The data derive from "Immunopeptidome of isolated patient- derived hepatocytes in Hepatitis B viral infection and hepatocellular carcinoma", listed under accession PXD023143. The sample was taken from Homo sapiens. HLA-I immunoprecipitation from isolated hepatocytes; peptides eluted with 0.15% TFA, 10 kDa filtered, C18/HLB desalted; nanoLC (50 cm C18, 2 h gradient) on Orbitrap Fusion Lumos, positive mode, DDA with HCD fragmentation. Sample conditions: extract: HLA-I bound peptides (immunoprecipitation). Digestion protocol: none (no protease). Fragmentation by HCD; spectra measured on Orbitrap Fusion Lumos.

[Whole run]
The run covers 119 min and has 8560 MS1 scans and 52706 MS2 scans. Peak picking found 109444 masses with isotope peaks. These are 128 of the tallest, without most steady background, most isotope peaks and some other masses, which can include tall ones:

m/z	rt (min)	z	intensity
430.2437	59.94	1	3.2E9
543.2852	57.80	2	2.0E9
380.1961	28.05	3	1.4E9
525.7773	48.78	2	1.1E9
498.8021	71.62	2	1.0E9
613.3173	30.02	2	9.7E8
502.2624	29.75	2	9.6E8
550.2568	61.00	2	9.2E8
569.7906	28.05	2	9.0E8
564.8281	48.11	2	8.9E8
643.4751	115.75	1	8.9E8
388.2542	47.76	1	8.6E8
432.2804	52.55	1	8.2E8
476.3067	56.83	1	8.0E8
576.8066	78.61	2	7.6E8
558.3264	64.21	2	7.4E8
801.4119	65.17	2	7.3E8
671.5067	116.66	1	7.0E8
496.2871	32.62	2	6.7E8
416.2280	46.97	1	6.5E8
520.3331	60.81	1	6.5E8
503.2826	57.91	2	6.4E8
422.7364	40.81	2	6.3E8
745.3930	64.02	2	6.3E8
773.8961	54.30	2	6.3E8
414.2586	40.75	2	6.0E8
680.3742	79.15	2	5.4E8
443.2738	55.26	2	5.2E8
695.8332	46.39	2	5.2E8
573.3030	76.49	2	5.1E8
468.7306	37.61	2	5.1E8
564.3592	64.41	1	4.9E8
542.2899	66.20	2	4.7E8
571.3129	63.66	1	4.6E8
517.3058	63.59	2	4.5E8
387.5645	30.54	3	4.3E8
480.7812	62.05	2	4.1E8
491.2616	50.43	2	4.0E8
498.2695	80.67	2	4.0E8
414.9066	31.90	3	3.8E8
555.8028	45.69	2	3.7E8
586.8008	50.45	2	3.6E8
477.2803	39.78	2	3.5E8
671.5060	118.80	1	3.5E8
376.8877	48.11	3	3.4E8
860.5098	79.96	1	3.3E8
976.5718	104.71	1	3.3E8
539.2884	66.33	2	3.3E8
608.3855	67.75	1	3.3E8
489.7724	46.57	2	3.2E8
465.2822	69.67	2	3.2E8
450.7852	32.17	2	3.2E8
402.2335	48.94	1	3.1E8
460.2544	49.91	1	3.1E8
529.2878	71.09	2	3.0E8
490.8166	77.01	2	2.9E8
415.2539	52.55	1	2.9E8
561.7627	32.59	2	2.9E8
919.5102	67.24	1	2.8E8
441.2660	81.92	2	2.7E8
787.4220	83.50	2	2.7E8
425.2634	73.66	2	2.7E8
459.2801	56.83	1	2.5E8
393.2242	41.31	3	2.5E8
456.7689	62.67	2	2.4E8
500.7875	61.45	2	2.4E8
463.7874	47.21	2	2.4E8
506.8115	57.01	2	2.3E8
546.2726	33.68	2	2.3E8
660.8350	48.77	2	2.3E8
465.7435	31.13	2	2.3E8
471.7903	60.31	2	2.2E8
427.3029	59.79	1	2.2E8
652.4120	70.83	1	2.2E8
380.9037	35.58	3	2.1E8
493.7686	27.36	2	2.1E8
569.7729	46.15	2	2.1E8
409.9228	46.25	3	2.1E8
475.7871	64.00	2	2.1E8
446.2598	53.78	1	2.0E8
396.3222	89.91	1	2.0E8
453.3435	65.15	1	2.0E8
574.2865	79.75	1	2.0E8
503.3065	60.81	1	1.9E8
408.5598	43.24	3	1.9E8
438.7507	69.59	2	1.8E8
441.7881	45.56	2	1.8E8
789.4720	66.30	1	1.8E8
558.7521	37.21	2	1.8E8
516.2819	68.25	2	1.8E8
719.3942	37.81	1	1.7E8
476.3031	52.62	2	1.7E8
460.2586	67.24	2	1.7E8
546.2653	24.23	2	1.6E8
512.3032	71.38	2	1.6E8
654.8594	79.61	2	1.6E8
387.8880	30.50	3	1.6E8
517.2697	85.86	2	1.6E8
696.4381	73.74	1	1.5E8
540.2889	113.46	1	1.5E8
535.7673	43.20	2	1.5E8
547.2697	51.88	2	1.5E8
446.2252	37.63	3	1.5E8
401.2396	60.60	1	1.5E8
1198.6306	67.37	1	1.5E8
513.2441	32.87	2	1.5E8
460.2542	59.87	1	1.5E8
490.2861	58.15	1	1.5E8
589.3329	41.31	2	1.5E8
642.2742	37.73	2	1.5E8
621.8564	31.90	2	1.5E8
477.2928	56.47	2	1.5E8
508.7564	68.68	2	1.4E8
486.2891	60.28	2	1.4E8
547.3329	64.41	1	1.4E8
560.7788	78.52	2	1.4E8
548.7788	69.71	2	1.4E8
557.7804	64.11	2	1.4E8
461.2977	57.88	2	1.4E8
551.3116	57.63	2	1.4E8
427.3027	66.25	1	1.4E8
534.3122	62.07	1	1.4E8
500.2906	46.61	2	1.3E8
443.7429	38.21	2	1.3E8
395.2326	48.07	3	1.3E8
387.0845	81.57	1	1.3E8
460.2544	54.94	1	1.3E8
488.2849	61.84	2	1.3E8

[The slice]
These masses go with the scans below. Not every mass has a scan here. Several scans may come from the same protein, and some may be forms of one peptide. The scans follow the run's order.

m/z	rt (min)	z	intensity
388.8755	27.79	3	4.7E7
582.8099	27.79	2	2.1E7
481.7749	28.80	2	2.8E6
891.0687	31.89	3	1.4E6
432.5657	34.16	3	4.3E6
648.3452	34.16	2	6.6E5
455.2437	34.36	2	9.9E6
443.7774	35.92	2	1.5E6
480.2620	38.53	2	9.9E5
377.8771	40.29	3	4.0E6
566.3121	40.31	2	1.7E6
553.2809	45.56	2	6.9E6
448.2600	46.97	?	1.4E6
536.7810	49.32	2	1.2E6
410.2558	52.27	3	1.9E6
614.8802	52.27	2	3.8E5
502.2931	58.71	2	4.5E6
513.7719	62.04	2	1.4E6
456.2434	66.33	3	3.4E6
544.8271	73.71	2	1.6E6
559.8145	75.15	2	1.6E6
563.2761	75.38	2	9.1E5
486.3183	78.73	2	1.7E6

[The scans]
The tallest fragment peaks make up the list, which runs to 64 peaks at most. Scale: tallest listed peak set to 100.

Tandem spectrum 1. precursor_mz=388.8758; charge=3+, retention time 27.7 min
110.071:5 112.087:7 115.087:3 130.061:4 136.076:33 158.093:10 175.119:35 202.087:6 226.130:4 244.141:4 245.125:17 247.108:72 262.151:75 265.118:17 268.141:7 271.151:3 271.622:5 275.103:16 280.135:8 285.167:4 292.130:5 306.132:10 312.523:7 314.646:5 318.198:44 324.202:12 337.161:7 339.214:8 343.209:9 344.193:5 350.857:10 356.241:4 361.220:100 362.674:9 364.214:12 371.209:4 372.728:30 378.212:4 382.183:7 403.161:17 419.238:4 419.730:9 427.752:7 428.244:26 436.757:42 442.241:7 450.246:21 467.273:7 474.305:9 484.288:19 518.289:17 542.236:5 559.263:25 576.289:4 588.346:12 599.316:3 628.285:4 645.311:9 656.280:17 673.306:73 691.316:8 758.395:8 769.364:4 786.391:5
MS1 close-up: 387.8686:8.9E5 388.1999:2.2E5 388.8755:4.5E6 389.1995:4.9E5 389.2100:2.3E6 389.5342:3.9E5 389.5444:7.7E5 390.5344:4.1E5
Fragment annotation: [(175.119, "y1 +R"), (262.151, "y2 +S"), (361.220, "y3 +V"), (474.305, "y4 +I"), (588.346, "y5 +N"), (372.728, "y6 2+ +R"), (436.757, "y7 2+ +Q"), (518.289, "y8 2+ +Y"), (691.316, "b5"), (158.093, "y1-NH3"), (244.141, "y2-H2O"), (245.125, "y2-NH3"), (343.209, "y3-H2O"), (344.193, "y3-NH3"), (364.214, "y6-NH3 2+"), (427.752, "y7-H2O 2+"), (428.244, "y7-NH3 2+"), (275.103, "b2-H2O"), (403.161, "b3-H2O"), (559.263, "b4-H2O"), (280.135, "b4-H2O 2+"), (673.306, "b5-H2O"), (786.391, "b6-H2O"), (265.118, "a2"), (271.151, "RN internal"), (285.167, "QR internal"), (292.130, "YQ internal"), (112.087, "imm(R-NH3)"), (136.076, "imm(Y)")]
Likeliest peptide: EYQRNIVSR
How sure: 0.99
Protein: Pleckstrin homology-like domain family B member 2 (PHLDB2, Q86SQ0)

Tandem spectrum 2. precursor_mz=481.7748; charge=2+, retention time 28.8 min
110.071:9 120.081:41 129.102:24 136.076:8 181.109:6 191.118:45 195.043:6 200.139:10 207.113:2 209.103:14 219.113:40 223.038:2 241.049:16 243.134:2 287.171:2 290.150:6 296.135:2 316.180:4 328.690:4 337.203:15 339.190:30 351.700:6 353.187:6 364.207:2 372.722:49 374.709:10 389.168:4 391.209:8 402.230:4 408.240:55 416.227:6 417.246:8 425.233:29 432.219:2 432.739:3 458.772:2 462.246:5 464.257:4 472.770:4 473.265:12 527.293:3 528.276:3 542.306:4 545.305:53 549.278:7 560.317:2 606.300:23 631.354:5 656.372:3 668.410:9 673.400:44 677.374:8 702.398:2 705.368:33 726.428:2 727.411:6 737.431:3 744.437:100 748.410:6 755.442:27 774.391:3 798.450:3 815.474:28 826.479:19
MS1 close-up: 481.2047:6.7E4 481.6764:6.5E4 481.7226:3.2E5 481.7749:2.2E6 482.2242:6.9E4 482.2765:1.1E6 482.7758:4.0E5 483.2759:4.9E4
Fragment annotation: [(417.246, "y3 +REL"), (545.305, "y4 +Q"), (673.400, "y5 +K"), (337.203, "y5 2+"), (744.437, "y6 +A"), (372.722, "y6 2+"), (815.474, "y7 +A"), (408.240, "y7 2+"), (219.113, "b2 +FA"), (290.150, "b3 +A"), (702.398, "b6 +KQR"), (416.227, "b7 2+ +E"), (243.134, "y2-H2O"), (527.293, "y4-H2O"), (528.276, "y4-NH3"), (656.372, "y5-NH3"), (328.690, "y5-NH3 2+"), (726.428, "y6-H2O"), (727.411, "y6-NH3"), (364.207, "y6-NH3 2+"), (798.450, "y7-NH3"), (191.118, "a2"), (472.770, "precursor-H2O 2+"), (473.265, "precursor-NH3 2+"), (200.139, "AK internal"), (542.306, "KQRE internal"), (120.081, "imm(F)")]
Likeliest peptide: FAAKQREL
How sure: 0.99
Protein: 7-dehydrocholesterol reductase (DHCR7, Q9UBM7)

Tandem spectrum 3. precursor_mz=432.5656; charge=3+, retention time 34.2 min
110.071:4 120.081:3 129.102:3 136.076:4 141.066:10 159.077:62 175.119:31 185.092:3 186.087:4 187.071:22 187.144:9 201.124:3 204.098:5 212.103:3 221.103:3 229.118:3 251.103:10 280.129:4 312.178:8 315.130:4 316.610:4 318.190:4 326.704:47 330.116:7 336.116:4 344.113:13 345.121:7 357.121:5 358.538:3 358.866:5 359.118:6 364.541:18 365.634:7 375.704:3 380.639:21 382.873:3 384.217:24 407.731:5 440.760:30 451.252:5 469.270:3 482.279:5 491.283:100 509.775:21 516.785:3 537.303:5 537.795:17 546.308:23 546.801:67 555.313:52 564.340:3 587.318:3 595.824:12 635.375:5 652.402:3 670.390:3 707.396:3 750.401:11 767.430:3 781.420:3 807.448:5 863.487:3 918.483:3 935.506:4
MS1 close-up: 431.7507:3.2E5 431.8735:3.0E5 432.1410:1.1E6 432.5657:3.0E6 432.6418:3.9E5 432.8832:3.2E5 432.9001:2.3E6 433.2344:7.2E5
Fragment annotation: [(175.119, "y1 +R"), (312.178, "y2 +H"), (652.402, "y5 +AIR"), (326.704, "y5 2+"), (767.430, "y6 +D"), (384.217, "y6 2+"), (440.760, "y7 2+ +L"), (491.283, "y8 2+ +T"), (555.313, "y9 2+ +Q"), (187.071, "b2 +DA"), (315.130, "b3 +Q"), (451.252, "y3-NH3"), (564.340, "y4-NH3"), (635.375, "y5-NH3"), (318.190, "y5-NH3 2+"), (750.401, "y6-NH3"), (375.704, "y6-NH3 2+"), (863.487, "y7-NH3"), (482.279, "y8-H2O 2+"), (546.308, "y9-H2O 2+"), (546.801, "y9-NH3 2+"), (159.077, "a2"), (201.124, "LD-CO internal"), (229.118, "LD internal"), (110.071, "imm(H)")]
Likeliest peptide: DAQTLDAIRHR
How sure: 0.99
Protein: Zinc finger protein AEBP2 (AEBP2, Q6ZN18)

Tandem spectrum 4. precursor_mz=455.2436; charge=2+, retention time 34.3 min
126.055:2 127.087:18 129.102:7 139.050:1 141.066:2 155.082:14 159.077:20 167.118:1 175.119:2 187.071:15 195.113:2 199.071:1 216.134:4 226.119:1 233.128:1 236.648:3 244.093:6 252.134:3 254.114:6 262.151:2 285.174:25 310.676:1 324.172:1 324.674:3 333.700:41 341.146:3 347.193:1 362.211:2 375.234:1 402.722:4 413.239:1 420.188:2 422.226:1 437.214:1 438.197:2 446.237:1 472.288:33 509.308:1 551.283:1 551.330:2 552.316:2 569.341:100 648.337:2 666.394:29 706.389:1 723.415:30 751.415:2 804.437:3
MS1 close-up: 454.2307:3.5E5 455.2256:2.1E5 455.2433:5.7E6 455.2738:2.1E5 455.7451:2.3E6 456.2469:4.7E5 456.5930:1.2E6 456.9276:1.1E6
Fragment annotation: [(175.119, "y1 +R"), (262.151, "y2 +S"), (375.234, "y3 +I"), (472.288, "y4 +P"), (236.648, "y4 2+"), (569.341, "y5 +P"), (285.174, "y5 2+"), (666.394, "y6 +P"), (333.700, "y6 2+"), (723.415, "y7 +G"), (362.211, "y7 2+"), (187.071, "b2 +DA"), (244.093, "b3 +G"), (341.146, "b4 +P"), (438.197, "b5 +P"), (648.337, "b7 +PI"), (551.330, "y5-H2O"), (552.316, "y5-NH3"), (706.389, "y7-NH3"), (420.188, "b5-H2O"), (159.077, "a2"), (446.237, "precursor-H2O 2+"), (127.087, "GP-CO internal"), (155.082, "GP internal"), (167.118, "PP-CO internal"), (195.113, "PP internal"), (226.119, "AGP internal"), (252.134, "GPP internal")]
Likeliest peptide: DAGPPPISR
How sure: 0.99
Protein: Pleckstrin homology-like domain family B member 2 (PHLDB2, Q86SQ0)

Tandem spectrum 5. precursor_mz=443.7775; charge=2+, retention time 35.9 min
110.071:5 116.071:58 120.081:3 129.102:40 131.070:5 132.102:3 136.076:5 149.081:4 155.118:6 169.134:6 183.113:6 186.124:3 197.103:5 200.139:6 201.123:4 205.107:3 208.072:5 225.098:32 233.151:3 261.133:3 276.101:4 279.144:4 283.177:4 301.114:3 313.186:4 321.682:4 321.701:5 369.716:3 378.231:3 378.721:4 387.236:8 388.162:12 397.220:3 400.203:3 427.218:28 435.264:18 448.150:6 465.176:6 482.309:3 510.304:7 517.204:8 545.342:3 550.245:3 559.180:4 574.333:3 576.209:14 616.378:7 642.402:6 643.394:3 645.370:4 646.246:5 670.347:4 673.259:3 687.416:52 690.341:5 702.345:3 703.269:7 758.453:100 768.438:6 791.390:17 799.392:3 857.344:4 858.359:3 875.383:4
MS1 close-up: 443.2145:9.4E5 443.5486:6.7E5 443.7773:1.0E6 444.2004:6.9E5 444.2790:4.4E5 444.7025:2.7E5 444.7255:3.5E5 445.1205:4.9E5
Fragment annotation: [(132.102, "y1 +I"), (233.151, "y2 +T"), (574.333, "y5 +QRG"), (687.416, "y6 +I"), (758.453, "y7 +A"), (200.139, "b2 +KA"), (378.231, "b7 2+"), (183.113, "b2-NH3"), (369.716, "b7-NH3 2+"), (435.264, "precursor-NH3 2+"), (313.186, "AIQ internal")]
Likeliest peptide: KAIQRGTI
How sure: 0.50
Could also be: KAANRLTL 0.40

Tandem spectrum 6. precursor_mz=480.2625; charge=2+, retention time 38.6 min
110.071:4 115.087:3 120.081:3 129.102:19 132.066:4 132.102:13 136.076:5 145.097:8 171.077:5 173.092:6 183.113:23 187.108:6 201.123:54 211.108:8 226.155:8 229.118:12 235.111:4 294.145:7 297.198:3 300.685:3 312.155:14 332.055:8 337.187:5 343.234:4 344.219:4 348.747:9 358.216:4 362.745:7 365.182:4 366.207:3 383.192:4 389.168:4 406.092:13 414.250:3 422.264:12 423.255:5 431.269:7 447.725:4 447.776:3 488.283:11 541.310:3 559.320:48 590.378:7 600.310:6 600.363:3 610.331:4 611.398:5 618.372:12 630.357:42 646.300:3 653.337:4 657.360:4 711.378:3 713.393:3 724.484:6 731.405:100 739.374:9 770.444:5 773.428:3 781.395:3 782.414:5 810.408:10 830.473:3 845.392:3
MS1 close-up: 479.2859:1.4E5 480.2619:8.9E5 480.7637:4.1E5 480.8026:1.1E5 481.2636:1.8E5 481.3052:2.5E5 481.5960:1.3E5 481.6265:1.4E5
Fragment annotation: [(132.102, "y1 +L"), (488.283, "y4 +REA"), (559.320, "y5 +A"), (630.357, "y6 +A"), (731.405, "y7 +T"), (366.207, "y7 2+"), (830.473, "y8 +V"), (229.118, "b2 +EV"), (541.310, "y5-H2O"), (713.393, "y7-H2O"), (211.108, "b2-H2O"), (312.155, "b3-H2O"), (383.192, "b4-H2O"), (610.331, "b6-H2O"), (739.374, "b7-H2O"), (810.408, "b8-H2O"), (201.123, "a2"), (145.097, "TA-CO internal"), (173.092, "TA internal")]
Likeliest peptide: EVTAAREAL
How sure: 0.99
Protein: Pre-mRNA-processing factor 19 (PRPF19, Q9UMS4)

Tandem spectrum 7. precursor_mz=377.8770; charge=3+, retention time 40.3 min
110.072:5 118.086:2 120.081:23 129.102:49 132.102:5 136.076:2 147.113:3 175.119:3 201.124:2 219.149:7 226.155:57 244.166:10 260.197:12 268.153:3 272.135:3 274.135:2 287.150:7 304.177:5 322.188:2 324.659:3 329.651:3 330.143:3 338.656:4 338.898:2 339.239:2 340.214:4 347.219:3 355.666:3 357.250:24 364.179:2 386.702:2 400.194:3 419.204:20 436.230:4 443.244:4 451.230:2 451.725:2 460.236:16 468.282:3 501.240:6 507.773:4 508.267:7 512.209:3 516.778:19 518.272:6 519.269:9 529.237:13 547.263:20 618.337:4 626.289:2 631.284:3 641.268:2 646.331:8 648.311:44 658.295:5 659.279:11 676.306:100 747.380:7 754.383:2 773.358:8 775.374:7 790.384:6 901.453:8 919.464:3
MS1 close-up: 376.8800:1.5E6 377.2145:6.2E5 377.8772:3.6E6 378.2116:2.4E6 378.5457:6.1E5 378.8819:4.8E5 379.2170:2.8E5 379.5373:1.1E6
Fragment annotation: [(132.102, "y1 +I"), (260.197, "y2 +K"), (357.250, "y3 +P"), (443.244, "y7 2+"), (516.778, "y8 2+ +F"), (518.272, "b4"), (646.331, "b5 +Q"), (775.374, "b6 +E"), (339.239, "y3-H2O"), (468.282, "y4-H2O"), (507.773, "y8-H2O 2+"), (508.267, "y8-NH3 2+"), (219.149, "a2"), (618.337, "a5"), (747.380, "a6"), (400.194, "RDQ internal"), (419.204, "FRD internal"), (529.237, "RDQE internal"), (547.263, "FRDQ internal"), (120.081, "imm(F)")]
Likeliest peptide: VFRDQEPKI
How sure: 0.99
Protein: Ligand-dependent nuclear receptor-interacting factor 1 (LRIF1, Q5T3J3)

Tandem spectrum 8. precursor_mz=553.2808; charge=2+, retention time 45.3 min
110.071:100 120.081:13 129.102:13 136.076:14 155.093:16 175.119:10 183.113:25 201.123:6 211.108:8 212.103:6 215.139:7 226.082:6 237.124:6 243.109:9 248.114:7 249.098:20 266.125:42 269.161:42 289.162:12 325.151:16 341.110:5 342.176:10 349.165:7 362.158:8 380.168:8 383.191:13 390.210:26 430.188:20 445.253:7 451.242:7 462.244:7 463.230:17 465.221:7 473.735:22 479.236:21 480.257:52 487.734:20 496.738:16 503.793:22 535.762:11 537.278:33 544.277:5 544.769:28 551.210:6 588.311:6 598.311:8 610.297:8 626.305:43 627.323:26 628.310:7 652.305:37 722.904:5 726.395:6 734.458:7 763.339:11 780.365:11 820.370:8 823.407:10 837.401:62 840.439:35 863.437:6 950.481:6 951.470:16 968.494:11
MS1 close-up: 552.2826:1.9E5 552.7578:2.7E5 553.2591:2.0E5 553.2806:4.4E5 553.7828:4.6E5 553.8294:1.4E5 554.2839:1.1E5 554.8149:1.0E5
Fragment annotation: [(269.161, "y2 +HI"), (480.257, "y4 +PN"), (627.323, "y5 +F"), (726.395, "y6 +V"), (840.439, "y7 +N"), (968.494, "y8 +Q"), (266.125, "b2 +HQ"), (380.168, "b3 +N"), (479.236, "b4 +V"), (626.305, "b5 +F"), (837.401, "b7 +PN"), (487.734, "b8 2+ +H"), (462.244, "y4-H2O"), (463.230, "y4-NH3"), (610.297, "y5-NH3"), (823.407, "y7-NH3"), (951.470, "y8-NH3"), (248.114, "b2-H2O"), (249.098, "b2-NH3"), (362.158, "b3-H2O"), (820.370, "b7-NH3"), (451.242, "a4"), (598.311, "a5"), (544.277, "precursor-H2O 2+"), (544.769, "precursor-NH3 2+"), (212.103, "PN internal"), (243.109, "QN internal"), (342.176, "QNV internal"), (110.071, "imm(H)"), (120.081, "imm(F)")]
Likeliest peptide: HQNVFPNHI
How sure: 0.99
Protein: Ankyrin repeat domain-containing protein 10 (ANKRD10, Q9NXR5)

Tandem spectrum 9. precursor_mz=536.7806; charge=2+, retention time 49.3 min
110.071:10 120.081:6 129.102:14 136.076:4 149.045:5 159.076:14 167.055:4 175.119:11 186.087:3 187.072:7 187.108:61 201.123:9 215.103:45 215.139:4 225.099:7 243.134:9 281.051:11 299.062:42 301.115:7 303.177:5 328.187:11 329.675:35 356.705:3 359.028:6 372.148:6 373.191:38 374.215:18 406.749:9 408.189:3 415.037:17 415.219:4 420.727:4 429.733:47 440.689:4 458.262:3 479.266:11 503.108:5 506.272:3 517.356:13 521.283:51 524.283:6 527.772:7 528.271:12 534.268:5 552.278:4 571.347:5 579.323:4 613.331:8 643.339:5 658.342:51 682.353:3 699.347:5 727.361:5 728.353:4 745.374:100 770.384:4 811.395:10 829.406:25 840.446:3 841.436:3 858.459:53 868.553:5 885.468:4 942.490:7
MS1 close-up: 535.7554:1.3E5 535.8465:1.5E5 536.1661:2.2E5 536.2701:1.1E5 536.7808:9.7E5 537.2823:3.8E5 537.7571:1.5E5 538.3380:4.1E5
Fragment annotation: [(175.119, "y1 +R"), (303.177, "y2 +Q"), (374.215, "y3 +A"), (521.283, "y4 +F"), (658.342, "y5 +H"), (329.675, "y5 2+"), (745.374, "y6 +S"), (373.191, "y6 2+"), (858.459, "y7 +L"), (429.733, "y7 2+"), (479.266, "y8 2+ +V"), (215.103, "b2 +DV"), (328.187, "b3 +L"), (415.219, "b4 +S"), (552.278, "b5 +H"), (699.347, "b6 +F"), (770.384, "b7 +A"), (727.361, "y6-H2O"), (728.353, "y6-NH3"), (840.446, "y7-H2O"), (841.436, "y7-NH3"), (420.727, "y7-H2O 2+"), (534.268, "b5-H2O"), (187.108, "a2"), (524.283, "a5"), (527.772, "precursor-H2O 2+"), (528.271, "precursor-NH3 2+"), (201.123, "LS internal"), (225.099, "SH internal"), (110.071, "imm(H)"), (120.081, "imm(F)")]
Likeliest peptide: DVLSHFAQR
How sure: 0.99
Protein: Dynein axonemal assembly factor 5 (DNAAF5, Q86Y56)

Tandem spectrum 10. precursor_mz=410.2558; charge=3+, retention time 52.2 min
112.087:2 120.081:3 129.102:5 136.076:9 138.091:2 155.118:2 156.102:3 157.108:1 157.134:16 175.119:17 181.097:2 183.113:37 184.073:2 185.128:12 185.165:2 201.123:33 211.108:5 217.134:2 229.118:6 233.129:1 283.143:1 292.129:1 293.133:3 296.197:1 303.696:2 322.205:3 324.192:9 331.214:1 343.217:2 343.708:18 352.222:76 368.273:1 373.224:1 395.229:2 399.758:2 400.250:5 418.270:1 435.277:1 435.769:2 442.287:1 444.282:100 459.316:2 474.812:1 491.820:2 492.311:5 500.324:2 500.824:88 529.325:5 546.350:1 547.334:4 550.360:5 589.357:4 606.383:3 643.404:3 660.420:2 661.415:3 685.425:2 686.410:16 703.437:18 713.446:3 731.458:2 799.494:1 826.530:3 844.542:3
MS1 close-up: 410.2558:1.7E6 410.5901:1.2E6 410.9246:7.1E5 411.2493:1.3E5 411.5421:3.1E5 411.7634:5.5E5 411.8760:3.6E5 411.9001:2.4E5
Fragment annotation: [(175.119, "y1 +R"), (459.316, "y3 +KR"), (606.383, "y4 +F"), (303.696, "y4 2+"), (703.437, "y5 +P"), (352.222, "y5 2+"), (444.282, "y7 2+ +AL"), (500.824, "y8 2+ +L"), (550.360, "y9 2+ +V"), (229.118, "b2 +EV"), (157.108, "y1-H2O"), (442.287, "y3-NH3"), (589.357, "y4-NH3"), (686.410, "y5-NH3"), (343.708, "y5-NH3 2+"), (799.494, "y6-NH3"), (400.250, "y6-NH3 2+"), (435.769, "y7-NH3 2+"), (492.311, "y8-NH3 2+"), (211.108, "b2-H2O"), (324.192, "b3-H2O"), (395.229, "b4-H2O"), (201.123, "a2"), (157.134, "LA-CO internal"), (185.128, "LA internal"), (373.224, "PFK internal"), (529.325, "PFKR internal"), (112.087, "imm(R-NH3)"), (120.081, "imm(F)")]
Likeliest peptide: EVLALPFKRR
How sure: 0.99
Protein: Integrator complex subunit 9 (INTS9, Q9NV88)

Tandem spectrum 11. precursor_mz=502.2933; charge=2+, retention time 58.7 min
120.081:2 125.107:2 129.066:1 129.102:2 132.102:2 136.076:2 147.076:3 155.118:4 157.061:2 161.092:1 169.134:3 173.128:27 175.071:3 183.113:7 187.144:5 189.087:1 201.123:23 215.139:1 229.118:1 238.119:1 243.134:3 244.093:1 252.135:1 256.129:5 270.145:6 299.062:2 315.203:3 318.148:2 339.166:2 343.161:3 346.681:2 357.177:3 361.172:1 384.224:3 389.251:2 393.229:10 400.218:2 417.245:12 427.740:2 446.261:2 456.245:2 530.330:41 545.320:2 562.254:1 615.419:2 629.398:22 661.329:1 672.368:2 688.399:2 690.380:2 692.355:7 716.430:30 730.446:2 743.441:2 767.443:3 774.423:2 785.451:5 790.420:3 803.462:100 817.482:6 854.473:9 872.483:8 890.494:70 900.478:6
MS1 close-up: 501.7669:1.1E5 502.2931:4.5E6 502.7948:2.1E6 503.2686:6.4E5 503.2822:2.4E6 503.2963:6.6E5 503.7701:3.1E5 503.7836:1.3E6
Fragment annotation: [(132.102, "y1 +L"), (417.245, "y3 +RE"), (530.330, "y4 +I"), (629.398, "y5 +V"), (315.203, "y5 2+"), (716.430, "y6 +S"), (803.462, "y7 +S"), (890.494, "y8 +S"), (201.123, "b2 +LS"), (743.441, "b7"), (872.483, "b8 +E"), (243.134, "y2-H2O"), (400.218, "y3-NH3"), (785.451, "y7-H2O"), (393.229, "y7-H2O 2+"), (183.113, "b2-H2O"), (270.145, "b3-H2O"), (357.177, "b4-H2O"), (456.245, "b5-H2O"), (854.473, "b8-H2O"), (427.740, "b8-H2O 2+"), (173.128, "a2"), (147.076, "SS-CO internal"), (157.061, "SS-H2O internal"), (175.071, "SS internal"), (361.172, "SSSV internal")]
Likeliest peptide: LSSSVIREL
How sure: 0.99
Protein: Neuroguidin (NGDN, Q8NEJ9)

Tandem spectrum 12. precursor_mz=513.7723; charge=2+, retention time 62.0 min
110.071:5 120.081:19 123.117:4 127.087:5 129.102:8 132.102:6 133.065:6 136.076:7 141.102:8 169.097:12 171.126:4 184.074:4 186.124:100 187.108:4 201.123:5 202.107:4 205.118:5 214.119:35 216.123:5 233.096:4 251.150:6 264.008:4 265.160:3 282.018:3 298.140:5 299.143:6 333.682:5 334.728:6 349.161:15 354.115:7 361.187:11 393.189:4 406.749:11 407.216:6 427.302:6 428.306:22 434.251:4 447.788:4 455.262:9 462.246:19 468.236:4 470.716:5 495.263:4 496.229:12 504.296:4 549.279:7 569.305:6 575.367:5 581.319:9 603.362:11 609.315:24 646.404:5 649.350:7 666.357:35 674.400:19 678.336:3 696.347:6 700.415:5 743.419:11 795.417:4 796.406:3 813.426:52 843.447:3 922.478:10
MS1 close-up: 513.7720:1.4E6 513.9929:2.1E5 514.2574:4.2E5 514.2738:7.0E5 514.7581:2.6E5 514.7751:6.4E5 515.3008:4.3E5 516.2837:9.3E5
Fragment annotation: [(205.118, "y2 +SV"), (455.262, "y4 +HI"), (569.305, "y5 +N"), (666.357, "y6 +P"), (333.682, "y6 2+"), (813.426, "y7 +F"), (407.216, "y7 2+"), (214.119, "b2 +NV"), (361.187, "b3 +F"), (187.108, "y2-H2O"), (795.417, "y7-H2O"), (796.406, "y7-NH3"), (186.124, "a2"), (201.123, "IS internal"), (251.150, "HI internal"), (349.161, "PNH internal"), (462.246, "PNHI internal"), (496.229, "FPNH internal"), (549.279, "PNHIS internal"), (110.071, "imm(H)"), (120.081, "imm(F)")]
Likeliest peptide: NVFPNHISV
How sure: 0.99
Protein: Ankyrin repeat domain-containing protein 10 (ANKRD10, Q9NXR5)

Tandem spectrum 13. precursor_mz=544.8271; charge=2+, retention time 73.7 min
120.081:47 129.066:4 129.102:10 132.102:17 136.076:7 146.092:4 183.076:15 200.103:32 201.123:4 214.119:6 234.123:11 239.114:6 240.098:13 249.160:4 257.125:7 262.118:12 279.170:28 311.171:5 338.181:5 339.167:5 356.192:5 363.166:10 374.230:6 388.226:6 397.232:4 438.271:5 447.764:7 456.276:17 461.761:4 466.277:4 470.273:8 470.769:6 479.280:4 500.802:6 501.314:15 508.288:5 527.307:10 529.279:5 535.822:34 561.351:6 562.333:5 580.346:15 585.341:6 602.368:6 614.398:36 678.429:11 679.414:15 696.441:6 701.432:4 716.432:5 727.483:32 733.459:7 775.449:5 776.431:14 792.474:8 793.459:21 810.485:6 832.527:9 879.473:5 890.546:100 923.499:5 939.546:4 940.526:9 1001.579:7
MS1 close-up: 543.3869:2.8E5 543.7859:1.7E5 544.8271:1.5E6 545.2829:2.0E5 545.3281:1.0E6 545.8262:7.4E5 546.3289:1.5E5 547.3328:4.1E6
Fragment annotation: [(132.102, "y1 +I"), (279.170, "y2 +F"), (733.459, "y6"), (832.527, "y7 +V"), (257.125, "b2 +QQ"), (356.192, "b3 +V"), (696.441, "b6 +KLV"), (810.485, "b7 +N"), (479.280, "b8 2+ +F"), (716.432, "y6-NH3"), (239.114, "b2-H2O"), (240.098, "b2-NH3"), (338.181, "b3-H2O"), (339.167, "b3-NH3"), (466.277, "b4-H2O"), (580.346, "b5-NH3"), (678.429, "b6-H2O"), (679.414, "b6-NH3"), (792.474, "b7-H2O"), (793.459, "b7-NH3"), (397.232, "b7-NH3 2+"), (939.546, "b8-H2O"), (940.526, "b8-NH3"), (470.273, "b8-H2O 2+"), (470.769, "b8-NH3 2+"), (535.822, "precursor-H2O 2+"), (214.119, "VN internal"), (234.123, "NF-CO internal"), (262.118, "NF internal"), (120.081, "imm(F)")]
Likeliest peptide: QQVKLVNFI
How sure: 0.99
Protein: Zinc finger protein 277 (ZNF277, Q9NRM2)
Likely interfering peptide: AQYLINVRL/2 at m/z 545.32, with b2 200.103, b3 363.166, y4 501.314, y5 614.398, y6 727.483, y7 890.546

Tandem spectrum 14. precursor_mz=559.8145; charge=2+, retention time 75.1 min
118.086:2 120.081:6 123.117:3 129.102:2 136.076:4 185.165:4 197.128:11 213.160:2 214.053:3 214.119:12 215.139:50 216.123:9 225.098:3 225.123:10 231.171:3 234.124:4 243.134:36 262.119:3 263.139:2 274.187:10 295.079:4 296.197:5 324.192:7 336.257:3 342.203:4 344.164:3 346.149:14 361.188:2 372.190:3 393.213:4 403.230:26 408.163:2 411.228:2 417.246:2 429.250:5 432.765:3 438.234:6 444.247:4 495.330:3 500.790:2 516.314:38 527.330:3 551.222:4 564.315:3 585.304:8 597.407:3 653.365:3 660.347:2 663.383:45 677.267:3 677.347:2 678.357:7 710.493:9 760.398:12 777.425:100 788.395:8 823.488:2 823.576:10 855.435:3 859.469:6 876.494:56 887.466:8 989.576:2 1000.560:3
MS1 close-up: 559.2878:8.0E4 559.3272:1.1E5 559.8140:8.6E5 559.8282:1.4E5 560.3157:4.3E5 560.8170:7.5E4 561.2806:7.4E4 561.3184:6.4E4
Fragment annotation: [(118.086, "y1 +V"), (274.187, "y2 +R"), (403.230, "y3 +E"), (516.314, "y4 +I"), (663.383, "y5 +F"), (777.425, "y6 +N"), (876.494, "y7 +V"), (989.576, "y8 +L"), (243.134, "b2 +EL"), (342.203, "b3 +V"), (760.398, "y6-NH3"), (859.469, "y7-NH3"), (225.123, "b2-H2O"), (324.192, "b3-H2O"), (438.234, "b4-H2O"), (585.304, "b5-H2O"), (215.139, "a2"), (185.165, "LV-CO internal"), (213.160, "LV internal"), (214.119, "VN internal"), (234.124, "NF-CO internal"), (262.119, "NF internal"), (361.188, "VNF internal"), (120.081, "imm(F)")]
Likeliest peptide: ELVNFIERV
How sure: 0.99
Protein: Integrator complex subunit 9 (INTS9, Q9NV88)

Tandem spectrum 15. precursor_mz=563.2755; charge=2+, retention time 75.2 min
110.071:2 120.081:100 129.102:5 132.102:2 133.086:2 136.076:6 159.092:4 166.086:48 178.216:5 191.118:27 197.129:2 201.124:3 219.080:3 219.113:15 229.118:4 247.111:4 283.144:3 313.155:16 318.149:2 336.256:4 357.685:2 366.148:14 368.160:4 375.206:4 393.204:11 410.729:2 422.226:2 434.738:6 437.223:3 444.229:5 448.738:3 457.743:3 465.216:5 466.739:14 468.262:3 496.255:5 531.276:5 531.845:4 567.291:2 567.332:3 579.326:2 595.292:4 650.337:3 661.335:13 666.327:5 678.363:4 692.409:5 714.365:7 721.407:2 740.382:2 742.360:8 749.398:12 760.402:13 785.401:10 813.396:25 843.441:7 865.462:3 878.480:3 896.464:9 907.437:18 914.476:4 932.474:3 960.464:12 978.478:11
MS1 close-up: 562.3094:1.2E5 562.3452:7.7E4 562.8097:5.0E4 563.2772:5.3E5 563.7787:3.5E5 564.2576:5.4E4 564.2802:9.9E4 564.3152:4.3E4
Fragment annotation: [(166.086, "y1 +F"), (313.155, "y2 +F"), (661.335, "y5 +KGY"), (760.402, "y6 +V"), (907.437, "y7 +M(ox)"), (978.478, "y8 +A"), (219.113, "b2 +FA"), (366.148, "b3 +M(ox)"), (465.216, "b4 +V"), (650.337, "b6 +KG"), (813.396, "b7 +Y"), (960.464, "b8 +F"), (843.441, "y7-CH4SO"), (914.476, "y8-CH4SO"), (749.398, "b7-CH4SO"), (896.464, "b8-CH4SO"), (191.118, "a2"), (437.223, "a4"), (785.401, "a7"), (932.474, "a8"), (531.276, "precursor-CH4SO 2+"), (219.080, "AM(ox) internal"), (247.111, "M(ox)V internal"), (318.149, "AM(ox)V internal"), (368.160, "GYF internal"), (375.206, "M(ox)VK internal"), (496.255, "KGYF internal"), (120.081, "imm(F)"), (136.076, "imm(Y)")]
Likeliest peptide: FAM(ox)VKGYFF
How sure: 0.99
Protein: 7-dehydrocholesterol reductase (DHCR7, Q9UBM7)

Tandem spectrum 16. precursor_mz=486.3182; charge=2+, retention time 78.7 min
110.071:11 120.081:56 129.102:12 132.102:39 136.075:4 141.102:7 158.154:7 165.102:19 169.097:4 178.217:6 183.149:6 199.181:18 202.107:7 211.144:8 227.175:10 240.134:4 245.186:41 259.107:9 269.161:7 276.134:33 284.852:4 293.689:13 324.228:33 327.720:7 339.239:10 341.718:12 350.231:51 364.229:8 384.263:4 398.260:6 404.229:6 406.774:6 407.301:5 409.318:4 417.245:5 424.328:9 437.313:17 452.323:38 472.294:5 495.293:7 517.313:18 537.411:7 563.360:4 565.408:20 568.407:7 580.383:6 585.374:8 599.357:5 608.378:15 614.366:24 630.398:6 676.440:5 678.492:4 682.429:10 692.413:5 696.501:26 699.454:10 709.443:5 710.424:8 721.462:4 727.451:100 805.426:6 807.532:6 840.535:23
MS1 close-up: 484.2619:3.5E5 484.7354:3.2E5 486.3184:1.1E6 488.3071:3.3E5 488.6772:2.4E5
Fragment annotation: [(132.102, "y1 +I"), (245.186, "y2 +L"), (568.407, "y5 +PIL"), (696.501, "y6 +K"), (276.134, "b2 +FQ"), (404.229, "b3 +K"), (614.366, "b5 +PI"), (727.451, "b6 +L"), (364.229, "b6 2+"), (840.535, "b7 +L"), (227.175, "y2-H2O"), (807.532, "y7-NH3"), (259.107, "b2-NH3"), (709.443, "b6-H2O"), (710.424, "b6-NH3"), (699.454, "a6"), (183.149, "PI-CO internal"), (211.144, "PI internal"), (324.228, "PIL internal"), (339.239, "KPI internal"), (437.313, "PILL internal"), (452.323, "KPIL internal"), (120.081, "imm(F)")]
Likeliest peptide: FQKPILLI
How sure: 0.98
Protein: E3 ubiquitin-protein ligase RNFT1 (RNFT1, Q5M7Z0)

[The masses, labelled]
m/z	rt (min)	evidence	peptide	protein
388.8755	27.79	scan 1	EYQRNIVSR	PHLDB2
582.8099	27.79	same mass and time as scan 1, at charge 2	EYQRNIVSR	PHLDB2
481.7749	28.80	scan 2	FAAKQREL	DHCR7
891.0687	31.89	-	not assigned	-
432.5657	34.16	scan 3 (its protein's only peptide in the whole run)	DAQTLDAIRHR	AEBP2 (rests on one peptide)
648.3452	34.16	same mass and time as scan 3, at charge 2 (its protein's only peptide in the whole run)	DAQTLDAIRHR	AEBP2 (rests on one peptide)
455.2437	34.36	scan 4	DAGPPPISR	PHLDB2
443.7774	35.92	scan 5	KAIQRGTI (only a guess)	-
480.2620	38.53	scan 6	EVTAAREAL	PRPF19
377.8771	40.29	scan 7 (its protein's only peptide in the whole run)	VFRDQEPKI	LRIF1 (rests on one peptide)
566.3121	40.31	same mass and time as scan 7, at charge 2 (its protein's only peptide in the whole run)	VFRDQEPKI	LRIF1 (rests on one peptide)
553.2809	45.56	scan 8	HQNVFPNHI	ANKRD10
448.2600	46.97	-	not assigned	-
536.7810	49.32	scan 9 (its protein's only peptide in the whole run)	DVLSHFAQR	DNAAF5 (rests on one peptide)
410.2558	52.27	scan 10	EVLALPFKRR	INTS9
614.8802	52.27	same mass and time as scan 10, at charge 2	EVLALPFKRR	INTS9
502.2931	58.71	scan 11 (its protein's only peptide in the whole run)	LSSSVIREL	NGDN (rests on one peptide)
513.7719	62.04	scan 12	NVFPNHISV	ANKRD10
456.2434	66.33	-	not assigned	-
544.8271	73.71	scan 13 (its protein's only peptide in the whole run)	QQVKLVNFI	ZNF277 (rests on one peptide)
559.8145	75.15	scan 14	ELVNFIERV	INTS9
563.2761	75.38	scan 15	FAM(ox)VKGYFF	DHCR7
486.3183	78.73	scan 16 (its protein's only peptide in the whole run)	FQKPILLI	RNFT1 (rests on one peptide)

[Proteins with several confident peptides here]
- Scans 1 and 4: 2 peptides of Pleckstrin homology-like domain family B member 2 (PHLDB2, Q86SQ0). These scans cover residues 187-195 and 753-761 of its 1253 residues.
- Scans 2 and 15: 2 peptides of 7-dehydrocholesterol reductase (DHCR7, Q9UBM7). These scans cover residues 194-202 and 255-262 of its 475 residues.
- Scans 8 and 12: 2 peptides of Ankyrin repeat domain-containing protein 10 (ANKRD10, Q9NXR5). These scans cover residues 198-208 of its 420 residues.
- Scans 10 and 14: 2 peptides of Integrator complex subunit 9 (INTS9, Q9NV88). These scans cover residues 139-147 and 503-512 of its 658 residues.